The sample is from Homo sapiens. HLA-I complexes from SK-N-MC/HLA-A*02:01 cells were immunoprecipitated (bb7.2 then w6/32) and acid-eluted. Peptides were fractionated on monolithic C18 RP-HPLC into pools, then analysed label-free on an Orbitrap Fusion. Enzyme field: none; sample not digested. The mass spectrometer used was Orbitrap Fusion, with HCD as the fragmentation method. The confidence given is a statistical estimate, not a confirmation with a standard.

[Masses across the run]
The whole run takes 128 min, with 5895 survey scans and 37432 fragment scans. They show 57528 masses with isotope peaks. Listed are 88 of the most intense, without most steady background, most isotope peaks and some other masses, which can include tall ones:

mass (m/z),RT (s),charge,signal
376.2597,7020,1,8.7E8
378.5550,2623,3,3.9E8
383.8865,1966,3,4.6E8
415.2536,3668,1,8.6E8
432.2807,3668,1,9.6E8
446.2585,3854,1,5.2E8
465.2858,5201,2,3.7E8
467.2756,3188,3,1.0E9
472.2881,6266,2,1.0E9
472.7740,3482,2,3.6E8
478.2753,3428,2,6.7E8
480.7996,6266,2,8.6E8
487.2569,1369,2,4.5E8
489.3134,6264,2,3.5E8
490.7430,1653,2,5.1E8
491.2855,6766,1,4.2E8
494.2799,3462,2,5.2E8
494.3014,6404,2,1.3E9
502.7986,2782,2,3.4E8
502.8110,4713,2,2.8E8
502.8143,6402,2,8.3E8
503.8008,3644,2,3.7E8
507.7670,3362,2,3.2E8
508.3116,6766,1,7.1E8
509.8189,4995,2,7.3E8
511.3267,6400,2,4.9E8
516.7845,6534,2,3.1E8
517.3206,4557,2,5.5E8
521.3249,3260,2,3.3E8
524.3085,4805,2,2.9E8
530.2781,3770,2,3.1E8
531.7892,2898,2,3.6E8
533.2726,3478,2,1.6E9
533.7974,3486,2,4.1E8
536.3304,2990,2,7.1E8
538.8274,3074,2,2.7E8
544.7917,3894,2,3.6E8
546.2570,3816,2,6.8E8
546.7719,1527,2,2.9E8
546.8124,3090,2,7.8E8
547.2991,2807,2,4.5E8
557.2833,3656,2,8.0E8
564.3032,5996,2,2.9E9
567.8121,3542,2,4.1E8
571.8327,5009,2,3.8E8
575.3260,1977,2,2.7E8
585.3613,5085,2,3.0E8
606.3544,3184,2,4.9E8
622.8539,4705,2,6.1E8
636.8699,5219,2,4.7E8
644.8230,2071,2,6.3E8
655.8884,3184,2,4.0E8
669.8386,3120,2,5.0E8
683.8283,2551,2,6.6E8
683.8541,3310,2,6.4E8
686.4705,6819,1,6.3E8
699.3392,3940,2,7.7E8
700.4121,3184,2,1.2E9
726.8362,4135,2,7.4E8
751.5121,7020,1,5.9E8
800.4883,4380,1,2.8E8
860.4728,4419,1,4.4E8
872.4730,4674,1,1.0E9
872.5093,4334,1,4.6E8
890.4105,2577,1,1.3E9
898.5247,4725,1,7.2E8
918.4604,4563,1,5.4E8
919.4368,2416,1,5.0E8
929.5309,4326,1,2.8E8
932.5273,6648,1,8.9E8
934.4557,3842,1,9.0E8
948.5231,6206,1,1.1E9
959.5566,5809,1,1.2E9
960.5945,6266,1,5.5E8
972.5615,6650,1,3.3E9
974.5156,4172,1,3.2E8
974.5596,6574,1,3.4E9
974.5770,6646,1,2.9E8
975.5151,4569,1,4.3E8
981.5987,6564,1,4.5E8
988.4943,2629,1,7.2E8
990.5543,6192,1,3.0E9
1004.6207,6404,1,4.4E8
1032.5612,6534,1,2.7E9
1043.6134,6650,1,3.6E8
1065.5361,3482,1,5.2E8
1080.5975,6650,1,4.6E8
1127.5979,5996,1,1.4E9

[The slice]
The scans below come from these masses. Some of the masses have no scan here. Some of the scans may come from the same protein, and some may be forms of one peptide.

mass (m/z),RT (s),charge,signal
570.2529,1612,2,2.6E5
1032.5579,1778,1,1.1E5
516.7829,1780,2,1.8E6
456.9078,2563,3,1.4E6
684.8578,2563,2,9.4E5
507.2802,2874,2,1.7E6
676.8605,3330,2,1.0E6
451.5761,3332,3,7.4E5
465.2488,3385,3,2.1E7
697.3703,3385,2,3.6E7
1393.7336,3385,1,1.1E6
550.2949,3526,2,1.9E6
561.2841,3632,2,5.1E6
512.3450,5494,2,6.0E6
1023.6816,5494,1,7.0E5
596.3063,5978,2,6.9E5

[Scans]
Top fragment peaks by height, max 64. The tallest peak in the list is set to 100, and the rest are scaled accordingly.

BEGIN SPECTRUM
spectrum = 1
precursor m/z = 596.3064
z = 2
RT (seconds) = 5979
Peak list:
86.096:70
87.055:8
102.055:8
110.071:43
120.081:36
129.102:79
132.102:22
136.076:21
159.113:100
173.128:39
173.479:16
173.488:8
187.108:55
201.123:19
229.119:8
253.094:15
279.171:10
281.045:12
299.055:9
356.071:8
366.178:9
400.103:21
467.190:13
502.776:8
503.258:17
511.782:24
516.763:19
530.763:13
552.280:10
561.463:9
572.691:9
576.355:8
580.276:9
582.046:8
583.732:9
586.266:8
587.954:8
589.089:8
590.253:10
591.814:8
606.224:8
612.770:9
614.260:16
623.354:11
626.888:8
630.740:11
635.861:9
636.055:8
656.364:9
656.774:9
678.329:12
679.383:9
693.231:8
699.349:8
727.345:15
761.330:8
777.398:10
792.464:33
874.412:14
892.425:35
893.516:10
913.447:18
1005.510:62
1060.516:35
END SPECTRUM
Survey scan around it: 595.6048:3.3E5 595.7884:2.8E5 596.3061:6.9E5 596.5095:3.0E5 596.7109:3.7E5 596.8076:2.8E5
Ranked matches:
- SVIDVDHFFL	99%
Identified fragments:
* 159.113 = a2+
* 86.096 = imm(L/I)
* 1005.510 = y8+
* 187.108 = b2+
* 110.071 = imm(H)
* 120.081 = imm(F)
* 1060.516 = b9+
* 892.425 = y7+
* 132.102 = y1+
* 201.123 = internal ID-CO
* 913.447 = b8+
* 503.258 = y8++
* 253.094 = internal DH
* 874.412 = y7-H2O+
* 467.190 = internal DVDH
* 530.763 = b9++
* 678.329 = y5+
* 279.171 = y2+
* 777.398 = y6+
* 229.119 = internal ID

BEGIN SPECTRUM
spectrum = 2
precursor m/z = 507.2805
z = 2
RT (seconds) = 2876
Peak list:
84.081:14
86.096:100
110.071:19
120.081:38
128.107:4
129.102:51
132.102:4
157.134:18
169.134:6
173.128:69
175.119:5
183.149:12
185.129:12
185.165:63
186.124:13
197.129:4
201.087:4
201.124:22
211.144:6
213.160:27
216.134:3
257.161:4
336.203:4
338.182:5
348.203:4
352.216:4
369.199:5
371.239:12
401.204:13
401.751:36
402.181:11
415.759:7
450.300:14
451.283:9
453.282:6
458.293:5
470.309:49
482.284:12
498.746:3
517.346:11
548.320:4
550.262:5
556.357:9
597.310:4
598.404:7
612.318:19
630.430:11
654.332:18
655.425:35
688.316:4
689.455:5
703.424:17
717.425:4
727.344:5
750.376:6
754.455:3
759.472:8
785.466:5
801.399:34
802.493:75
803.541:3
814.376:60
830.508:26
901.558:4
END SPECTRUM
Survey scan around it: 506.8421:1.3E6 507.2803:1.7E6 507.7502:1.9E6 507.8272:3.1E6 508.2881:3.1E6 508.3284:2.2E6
Ranked matches:
- VLFGDGHRL	99%
Identified fragments:
* 86.096 = imm(L/I)
* 185.165 = a2+
* 120.081 = imm(F)
* 801.399 = y7+
* 213.160 = b2+
* 110.071 = imm(H)
* 654.332 = y6+
* 401.204 = y7++
* 482.284 = y4+
* 132.102 = y1+
* 597.310 = y5+
Probably mixed in: ALAELTKRL/2 at m/z 507.82, with b2+ 185.129, y4+ 517.346, y5+ 630.430, y6+ 759.472, y7+ 830.508

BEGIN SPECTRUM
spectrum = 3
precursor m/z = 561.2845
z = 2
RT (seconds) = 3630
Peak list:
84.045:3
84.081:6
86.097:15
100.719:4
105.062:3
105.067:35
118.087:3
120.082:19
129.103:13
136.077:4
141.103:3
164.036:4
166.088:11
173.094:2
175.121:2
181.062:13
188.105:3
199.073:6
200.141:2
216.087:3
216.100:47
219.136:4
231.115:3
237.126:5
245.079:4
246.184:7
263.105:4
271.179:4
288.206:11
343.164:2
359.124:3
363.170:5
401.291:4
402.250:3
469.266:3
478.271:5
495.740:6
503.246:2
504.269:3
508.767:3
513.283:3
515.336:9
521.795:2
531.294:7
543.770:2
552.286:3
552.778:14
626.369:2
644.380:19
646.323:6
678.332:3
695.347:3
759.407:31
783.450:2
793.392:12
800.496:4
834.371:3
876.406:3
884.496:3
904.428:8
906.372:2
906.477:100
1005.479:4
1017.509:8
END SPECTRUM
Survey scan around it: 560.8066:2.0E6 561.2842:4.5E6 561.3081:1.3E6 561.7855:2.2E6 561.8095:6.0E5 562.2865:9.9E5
Ranked matches:
- SQFDENIRI	99%
Identified fragments:
* 906.477 = y7+
* 216.100 = b2+
* 759.407 = y6+
* 120.082 = imm(F)
* 644.380 = y5+
* 86.097 = imm(L/I)
* 552.778 = parent-NH3++
* 288.206 = y2+
* 515.336 = y4+
* 1017.509 = y8-NH3+
* 199.073 = b2-NH3+
* 495.740 = b8++
* 363.170 = b3+
* 263.105 = internal FD
* 245.079 = internal DE
* 401.291 = y3+
* 271.179 = y2-NH3+
* 84.045 = imm(E-H2O)
* 834.371 = b7+
* 552.286 = parent-H2O++
* 359.124 = internal DEN
* 508.767 = y8-H2O++
* 188.105 = a2+
* 513.283 = internal ENIR
* 626.369 = y5-H2O+

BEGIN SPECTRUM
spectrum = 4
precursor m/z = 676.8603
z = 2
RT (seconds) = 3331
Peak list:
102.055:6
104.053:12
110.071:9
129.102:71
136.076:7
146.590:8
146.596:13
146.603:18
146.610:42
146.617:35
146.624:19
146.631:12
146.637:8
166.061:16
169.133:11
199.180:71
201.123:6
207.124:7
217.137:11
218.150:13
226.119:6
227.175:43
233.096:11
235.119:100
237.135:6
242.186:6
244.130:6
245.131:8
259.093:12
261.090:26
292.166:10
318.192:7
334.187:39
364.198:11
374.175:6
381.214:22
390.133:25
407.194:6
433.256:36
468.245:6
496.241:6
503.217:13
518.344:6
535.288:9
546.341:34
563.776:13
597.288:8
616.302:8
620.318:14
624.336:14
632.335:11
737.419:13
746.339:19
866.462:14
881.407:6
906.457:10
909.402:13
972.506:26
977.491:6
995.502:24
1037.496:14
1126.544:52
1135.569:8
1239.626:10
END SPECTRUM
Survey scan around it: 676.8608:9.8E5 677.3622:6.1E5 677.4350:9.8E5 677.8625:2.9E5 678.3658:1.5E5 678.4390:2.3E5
Ranked matches:
- ILMEEIKDYKA	99%
Identified fragments:
* 199.180 = a2+
* 1126.544 = y9+
* 227.175 = b2+
* 972.506 = b8+
* 390.133 = internal MEE
* 995.502 = y8+
* 381.214 = y3+
* 624.336 = y5+
* 620.318 = y10++
* 866.462 = y7+
* 218.150 = y2+
* 737.419 = y6+
* 503.217 = internal LMEE
* 563.776 = y9++
* 104.053 = imm(M)
* 632.335 = b10++
* 1239.626 = y10+
* 535.288 = internal KDYK
* 1135.569 = b9+
* 616.302 = b5+
* 136.076 = imm(Y)
* 102.055 = imm(E)
* 201.123 = y2-NH3+
* 374.175 = internal LME
* 407.194 = internal KDY
* 496.241 = y4+
* 977.491 = y8-H2O+

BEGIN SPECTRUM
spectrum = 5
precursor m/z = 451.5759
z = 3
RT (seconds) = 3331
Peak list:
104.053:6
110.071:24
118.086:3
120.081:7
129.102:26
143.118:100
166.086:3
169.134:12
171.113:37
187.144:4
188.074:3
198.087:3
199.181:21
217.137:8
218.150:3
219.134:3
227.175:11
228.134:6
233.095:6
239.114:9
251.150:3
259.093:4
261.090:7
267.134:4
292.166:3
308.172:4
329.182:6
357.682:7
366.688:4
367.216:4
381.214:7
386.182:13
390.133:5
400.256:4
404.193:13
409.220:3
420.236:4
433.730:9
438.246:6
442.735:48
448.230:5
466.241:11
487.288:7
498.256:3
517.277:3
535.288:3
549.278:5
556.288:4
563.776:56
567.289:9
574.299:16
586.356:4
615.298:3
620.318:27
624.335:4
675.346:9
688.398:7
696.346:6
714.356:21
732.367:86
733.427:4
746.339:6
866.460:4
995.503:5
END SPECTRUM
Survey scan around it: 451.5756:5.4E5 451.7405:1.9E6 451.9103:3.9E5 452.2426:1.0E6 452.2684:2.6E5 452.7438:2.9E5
The same neutral mass as scan 4, at another charge and at about the same time. Recurring here: scan 4's b2+, y2+, y3+, y5+, y7+, y8+, y9++ and y10++.
Ranked matches:
- ILMEEIKDYKA	99%
Identified fragments:
* 563.776 = y9++
* 620.318 = y10++
* 199.181 = a2+
* 227.175 = b2+
* 433.730 = y7++
* 381.214 = y3+
* 104.053 = imm(M)
* 995.503 = y8+
* 390.133 = internal MEE
* 420.236 = b7-H2O++
* 866.460 = y7+
* 624.335 = y5+
* 218.150 = y2+
* 498.256 = y8++
* 535.288 = internal KDYK
Probably mixed in: GLGTGLHTF/2 at m/z 451.74, with y1+ 166.086, b2+ 171.113, b3+ 228.134, y2+ 267.134, b4+ 329.182, y3+ 404.193, y4+ 517.277, y5+ 574.299, y6+ 675.346, y7+ 732.367

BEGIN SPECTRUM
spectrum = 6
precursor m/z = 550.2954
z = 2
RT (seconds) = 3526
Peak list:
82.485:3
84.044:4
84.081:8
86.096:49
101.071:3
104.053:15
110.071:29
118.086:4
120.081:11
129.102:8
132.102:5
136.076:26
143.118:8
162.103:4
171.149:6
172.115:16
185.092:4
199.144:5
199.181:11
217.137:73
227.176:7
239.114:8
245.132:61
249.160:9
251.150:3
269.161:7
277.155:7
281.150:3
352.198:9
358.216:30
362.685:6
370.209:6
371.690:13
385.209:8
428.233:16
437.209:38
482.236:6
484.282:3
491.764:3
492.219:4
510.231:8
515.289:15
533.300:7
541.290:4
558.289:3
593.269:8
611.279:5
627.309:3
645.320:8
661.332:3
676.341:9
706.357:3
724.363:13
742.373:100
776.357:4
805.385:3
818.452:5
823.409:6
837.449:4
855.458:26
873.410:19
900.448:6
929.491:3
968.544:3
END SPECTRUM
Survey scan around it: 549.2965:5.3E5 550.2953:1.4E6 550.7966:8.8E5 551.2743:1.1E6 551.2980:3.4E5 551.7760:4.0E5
Ranked matches:
- MLLPSSTHTI	98%
Identified fragments:
* 742.373 = y7+
* 217.137 = a2+
* 245.132 = b2+
* 86.096 = imm(L/I)
* 358.216 = b3+
* 110.071 = imm(H)
* 855.458 = y8+
* 428.233 = y8++
* 104.053 = imm(M)
* 371.690 = y7++
* 724.363 = y7-H2O+
* 199.181 = internal LL-CO
* 352.198 = y3-H2O+
* 510.231 = internal PSSTH
* 239.114 = internal TH
* 645.320 = y6+
* 385.209 = internal LPSS
* 227.176 = internal LL
* 370.209 = y3+
* 362.685 = y7-H2O++
* 132.102 = y1+
* 611.279 = internal PSSTHT
* 541.290 = parent-H2O++
* 185.092 = internal PS
* 837.449 = y8-H2O+
* 627.309 = y6-H2O+
* 558.289 = y5+
* 968.544 = y9+

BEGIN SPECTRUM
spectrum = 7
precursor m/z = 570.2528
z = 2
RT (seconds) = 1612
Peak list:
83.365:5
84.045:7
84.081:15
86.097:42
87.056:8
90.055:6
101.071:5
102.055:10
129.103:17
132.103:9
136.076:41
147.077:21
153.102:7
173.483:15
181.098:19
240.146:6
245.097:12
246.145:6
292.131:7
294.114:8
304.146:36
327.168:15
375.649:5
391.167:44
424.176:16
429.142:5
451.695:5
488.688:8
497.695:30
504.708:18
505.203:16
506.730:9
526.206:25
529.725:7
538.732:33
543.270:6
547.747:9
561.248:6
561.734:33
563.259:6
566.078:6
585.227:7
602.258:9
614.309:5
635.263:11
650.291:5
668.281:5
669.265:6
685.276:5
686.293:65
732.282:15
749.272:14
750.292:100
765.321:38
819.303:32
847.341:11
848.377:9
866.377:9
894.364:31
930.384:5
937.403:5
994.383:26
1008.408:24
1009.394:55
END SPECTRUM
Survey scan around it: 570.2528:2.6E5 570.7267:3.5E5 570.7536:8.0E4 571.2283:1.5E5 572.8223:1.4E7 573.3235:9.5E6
Ranked matches:
- YQRDSDENL	99%
Identified fragments:
* 86.097 = imm(L/I)
* 136.076 = imm(Y)
* 765.321 = b6+
* 894.364 = b7+
* 1008.408 = b8+
* 504.708 = b8++
* 102.055 = imm(E)
* 132.103 = y1+
* 848.377 = y7+
* 87.056 = imm(N)
* 292.131 = b2+
* 84.045 = imm(E-H2O)
* 246.145 = y2+
* 561.248 = parent-H2O++
* 563.259 = b4+
* 101.071 = imm(Q)
* 650.291 = b5+

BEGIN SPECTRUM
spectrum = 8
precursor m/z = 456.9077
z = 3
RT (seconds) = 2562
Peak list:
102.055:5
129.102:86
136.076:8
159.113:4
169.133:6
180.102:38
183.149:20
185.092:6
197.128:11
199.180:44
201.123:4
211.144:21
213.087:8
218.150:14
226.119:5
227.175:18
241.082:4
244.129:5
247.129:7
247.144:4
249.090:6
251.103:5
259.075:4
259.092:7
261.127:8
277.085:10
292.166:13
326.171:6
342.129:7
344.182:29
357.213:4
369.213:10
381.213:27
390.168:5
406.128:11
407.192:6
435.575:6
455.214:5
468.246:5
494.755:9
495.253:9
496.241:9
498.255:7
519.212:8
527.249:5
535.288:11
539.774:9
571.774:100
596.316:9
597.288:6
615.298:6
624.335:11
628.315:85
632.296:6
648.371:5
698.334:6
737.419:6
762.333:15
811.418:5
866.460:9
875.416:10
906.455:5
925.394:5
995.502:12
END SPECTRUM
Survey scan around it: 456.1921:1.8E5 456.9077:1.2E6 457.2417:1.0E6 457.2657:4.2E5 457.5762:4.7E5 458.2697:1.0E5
Against scan 4, this peptide measures about 16.00 Da heavier. Shared peaks include scan 4's b2+, y2+, y3+, y4+, y5+, y6+, y7+ and y8+. Shifted by that mass, divided by the ion's charge: that scan's b5+ to 632.296, y9++ to 571.774, y10++ to 628.315.
Ranked matches:
- ILM[+15.9949]EEIKDYKA	99%
Identified fragments:
* 571.774 = y9++
* 628.315 = y10++
* 199.180 = a2+
* 381.213 = y3+
* 227.175 = b2+
* 218.150 = y2+
* 292.166 = internal YK
* 995.502 = y8+
* 406.128 = internal M[+15.9949]EE
* 624.335 = y5+
* 535.288 = internal KDYK
* 369.213 = y6++
* 277.085 = internal M[+15.9949]E
* 496.241 = y4+
* 866.460 = y7+
* 596.316 = y10-CH4SO++
* 495.253 = b8++ M+1
* 494.755 = b8++
* 539.774 = y9-CH4SO++
* 261.127 = internal LM[+15.9949]
* 136.076 = imm(Y)
* 519.212 = internal LM[+15.9949]EE
* 498.255 = y8++
* 259.092 = internal EE
* 737.419 = y6+
* 632.296 = b5+
* 407.192 = internal KDY
* 435.575 = parent-CH4SO+++
* 249.090 = internal M[+15.9949]E-CO
* 244.129 = internal KD
* 102.055 = imm(E)
* 390.168 = internal LM[+15.9949]E
* 201.123 = y2-NH3+
* 241.082 = internal EE-H2O
* 259.075 = internal M[+15.9949]E-H2O
* 357.213 = internal IKD

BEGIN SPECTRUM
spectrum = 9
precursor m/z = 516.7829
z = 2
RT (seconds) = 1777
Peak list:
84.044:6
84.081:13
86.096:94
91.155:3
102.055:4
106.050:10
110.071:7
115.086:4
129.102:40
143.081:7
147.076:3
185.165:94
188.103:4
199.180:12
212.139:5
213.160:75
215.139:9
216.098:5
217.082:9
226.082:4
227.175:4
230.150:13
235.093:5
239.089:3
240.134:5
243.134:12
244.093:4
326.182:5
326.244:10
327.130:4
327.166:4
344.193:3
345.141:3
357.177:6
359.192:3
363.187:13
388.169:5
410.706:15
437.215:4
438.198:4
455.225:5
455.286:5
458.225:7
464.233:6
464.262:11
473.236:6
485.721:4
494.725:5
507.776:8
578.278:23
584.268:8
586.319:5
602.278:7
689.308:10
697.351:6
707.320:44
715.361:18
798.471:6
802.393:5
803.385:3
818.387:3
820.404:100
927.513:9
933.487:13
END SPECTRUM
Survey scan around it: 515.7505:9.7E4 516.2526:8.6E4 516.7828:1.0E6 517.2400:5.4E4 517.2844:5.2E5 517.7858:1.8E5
Ranked matches:
- VLIENTKES	99%
Identified fragments:
* 820.404 = y7+
* 86.096 = imm(L/I)
* 185.165 = a2+
* 213.160 = b2+
* 707.320 = y6+
* 578.278 = y5+
* 410.706 = y7++
* 84.081 = imm(K-NH3)
* 933.487 = y8+
* 230.150 = internal TK
* 363.187 = y3+
* 243.134 = internal IE
* 199.180 = internal LI-CO
* 464.262 = b8++
* 689.308 = y6-H2O+
* 326.244 = b3+
* 106.050 = y1+
* 215.139 = internal IE-CO
* 217.082 = y2-H2O+
* 927.513 = b8+
* 507.776 = parent-H2O++
* 458.225 = internal IENT
* 464.233 = y4+
* 798.471 = b7+
* 357.177 = internal IEN
* 473.236 = internal ENTK
* 84.044 = imm(E-H2O)
* 216.098 = internal NT
* 326.182 = internal NTK-H2O
* 235.093 = y2+
* 802.393 = y7-H2O+
* 455.286 = b4+
* 212.139 = internal TK-H2O
* 226.082 = internal EN-H2O
* 327.130 = internal ENT-H2O
* 244.093 = internal EN
* 227.175 = internal LI
* 188.103 = internal NT-CO
* 102.055 = imm(E)
* 345.141 = internal ENT
* 344.193 = internal NTK
* 803.385 = y7-NH3+
* 359.192 = internal TKE

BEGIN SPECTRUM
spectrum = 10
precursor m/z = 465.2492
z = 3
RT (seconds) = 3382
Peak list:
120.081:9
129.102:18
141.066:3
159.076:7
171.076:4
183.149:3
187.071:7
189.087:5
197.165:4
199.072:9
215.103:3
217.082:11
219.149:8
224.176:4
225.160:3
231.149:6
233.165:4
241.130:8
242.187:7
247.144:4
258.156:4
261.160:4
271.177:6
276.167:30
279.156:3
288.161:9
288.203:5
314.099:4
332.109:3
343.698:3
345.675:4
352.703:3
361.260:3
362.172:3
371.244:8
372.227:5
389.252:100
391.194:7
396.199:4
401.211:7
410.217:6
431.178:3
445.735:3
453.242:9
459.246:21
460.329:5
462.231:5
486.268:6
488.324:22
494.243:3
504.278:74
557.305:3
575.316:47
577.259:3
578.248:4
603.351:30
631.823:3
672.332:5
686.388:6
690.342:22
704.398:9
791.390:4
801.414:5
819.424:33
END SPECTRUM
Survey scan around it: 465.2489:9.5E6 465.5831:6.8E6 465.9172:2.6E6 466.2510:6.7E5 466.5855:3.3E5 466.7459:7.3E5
Ranked matches:
- KLFVDTDADTRL	99%
Identified fragments:
* 389.252 = b3+
* 504.278 = y4+
* 575.316 = y5+
* 819.424 = b7+
* 603.351 = b5+
* 690.342 = y6+
* 488.324 = b4+
* 459.246 = parent-H2O+++
* 217.082 = internal DT
* 120.081 = imm(F)
* 288.161 = y5++
* 704.398 = b6+
* 199.072 = internal DT-H2O
* 219.149 = internal FV-CO
* 371.244 = b3-H2O+
* 159.076 = internal DA-CO
* 242.187 = b2+
* 401.211 = b7-H2O++
* 187.071 = internal DA
* 686.388 = b6-H2O+
* 271.177 = y2-NH3+
* 410.217 = b7++
* 486.268 = y4-H2O+
* 189.087 = internal DT-CO
* 460.329 = a4+
* 288.203 = y2+
* 672.332 = y6-H2O+
* 801.414 = b7-H2O+
* 372.227 = b3-NH3+
* 314.099 = internal DTD-H2O
* 247.144 = internal FV
* 396.199 = y7++
* 261.160 = internal LF
* 258.156 = internal TR
* 345.675 = y6++
* 791.390 = y7+
* 224.176 = b2-H2O+
* 233.165 = internal LF-CO
* 557.305 = y5-H2O+
* 445.735 = b8++
* 362.172 = internal FVD
* 332.109 = internal DTD
* 494.243 = b9-H2O++
* 279.156 = y5-H2O++
* 215.103 = internal VD
* 431.178 = internal VDTD
* 352.703 = b6++
* 225.160 = b2-NH3+
* 631.823 = b11++
* 361.260 = a3+
* 343.698 = b6-H2O++

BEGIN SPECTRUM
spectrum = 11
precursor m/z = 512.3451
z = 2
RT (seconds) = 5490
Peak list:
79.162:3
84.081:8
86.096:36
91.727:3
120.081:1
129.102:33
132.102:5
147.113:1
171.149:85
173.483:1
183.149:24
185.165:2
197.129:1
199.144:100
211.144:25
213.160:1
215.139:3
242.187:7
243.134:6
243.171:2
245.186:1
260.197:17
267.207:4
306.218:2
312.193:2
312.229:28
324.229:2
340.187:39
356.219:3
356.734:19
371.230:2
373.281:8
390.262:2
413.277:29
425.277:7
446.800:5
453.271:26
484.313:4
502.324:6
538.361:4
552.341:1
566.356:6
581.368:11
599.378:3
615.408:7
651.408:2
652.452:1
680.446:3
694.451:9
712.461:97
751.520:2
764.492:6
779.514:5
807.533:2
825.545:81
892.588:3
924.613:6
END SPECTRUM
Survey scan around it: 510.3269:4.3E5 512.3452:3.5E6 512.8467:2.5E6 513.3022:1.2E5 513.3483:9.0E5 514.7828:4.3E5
Ranked matches:
- VVLPLELKL	99%
Identified fragments:
* 199.144 = b2+
* 712.461 = y6+
* 171.149 = a2+
* 825.545 = y7+
* 340.187 = internal PLE
* 86.096 = imm(L/I)
* 413.277 = y7++
* 312.229 = b3+
* 453.271 = internal LPLE
* 211.144 = internal LP
* 183.149 = internal LP-CO
* 356.734 = y6++
* 260.197 = y2+
* 581.368 = internal PLELK
* 694.451 = y6-H2O+
* 84.081 = imm(K-NH3)
* 373.281 = y3+
* 242.187 = y2-H2O+
* 615.408 = y5+
* 764.492 = b7+
* 243.134 = internal LE
* 502.324 = y4+
* 924.613 = y8+
* 446.800 = b8++
* 132.102 = y1+
* 484.313 = y4-H2O+
* 892.588 = b8+
* 215.139 = internal LE-CO
* 356.219 = internal LEL
* 324.229 = internal LPL
* 807.533 = y7-H2O+
* 243.171 = y2-NH3+
* 651.408 = b6+
* 371.230 = internal ELK
* 185.165 = internal VL-CO
* 213.160 = internal VL

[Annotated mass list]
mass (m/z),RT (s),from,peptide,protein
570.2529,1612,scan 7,YQRDSDENL,CDCA2
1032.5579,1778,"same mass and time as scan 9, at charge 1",VLIENTKES,CDCA2
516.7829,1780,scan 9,VLIENTKES,CDCA2
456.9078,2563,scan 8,ILM[+15.9949]EEIKDYKA,RNF20
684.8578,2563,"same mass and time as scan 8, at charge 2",ILM[+15.9949]EEIKDYKA,RNF20
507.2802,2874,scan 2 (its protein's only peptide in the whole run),VLFGDGHRL,MRPL53 (rests on one peptide)
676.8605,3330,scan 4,ILMEEIKDYKA,RNF20
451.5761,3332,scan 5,ILMEEIKDYKA,RNF20
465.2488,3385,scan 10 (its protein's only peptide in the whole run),KLFVDTDADTRL,UCK2 (rests on one peptide)
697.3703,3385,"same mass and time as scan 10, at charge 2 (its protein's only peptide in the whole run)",KLFVDTDADTRL,UCK2 (rests on one peptide)
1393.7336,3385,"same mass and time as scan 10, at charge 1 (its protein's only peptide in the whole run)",KLFVDTDADTRL,UCK2 (rests on one peptide)
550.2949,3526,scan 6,MLLPSSTHTI,FBXO7
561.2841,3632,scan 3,SQFDENIRI,RNF20
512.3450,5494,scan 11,VVLPLELKL,FBXO7
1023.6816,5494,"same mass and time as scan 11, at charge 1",VVLPLELKL,FBXO7
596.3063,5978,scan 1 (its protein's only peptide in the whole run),SVIDVDHFFL,TMEM267 (rests on one peptide)

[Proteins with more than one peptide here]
- Scans 3, 4, 5 and 8: 2 peptides of E3 ubiquitin-protein ligase BRE1A (RNF20, Q5VTR2). These scans cover residues 98-106 and 908-918 of its 975 residues.
- Scans 6 and 11: 2 peptides of F-box only protein 7 (FBXO7, Q9Y3I1). These scans cover residues 333-341 and 413-422 of its 522 residues.
- Scans 7 and 9: 2 peptides of Cell division cycle-associated protein 2 (CDCA2, Q69YH5). These scans cover residues 206-214 and 796-804 of its 1023 residues.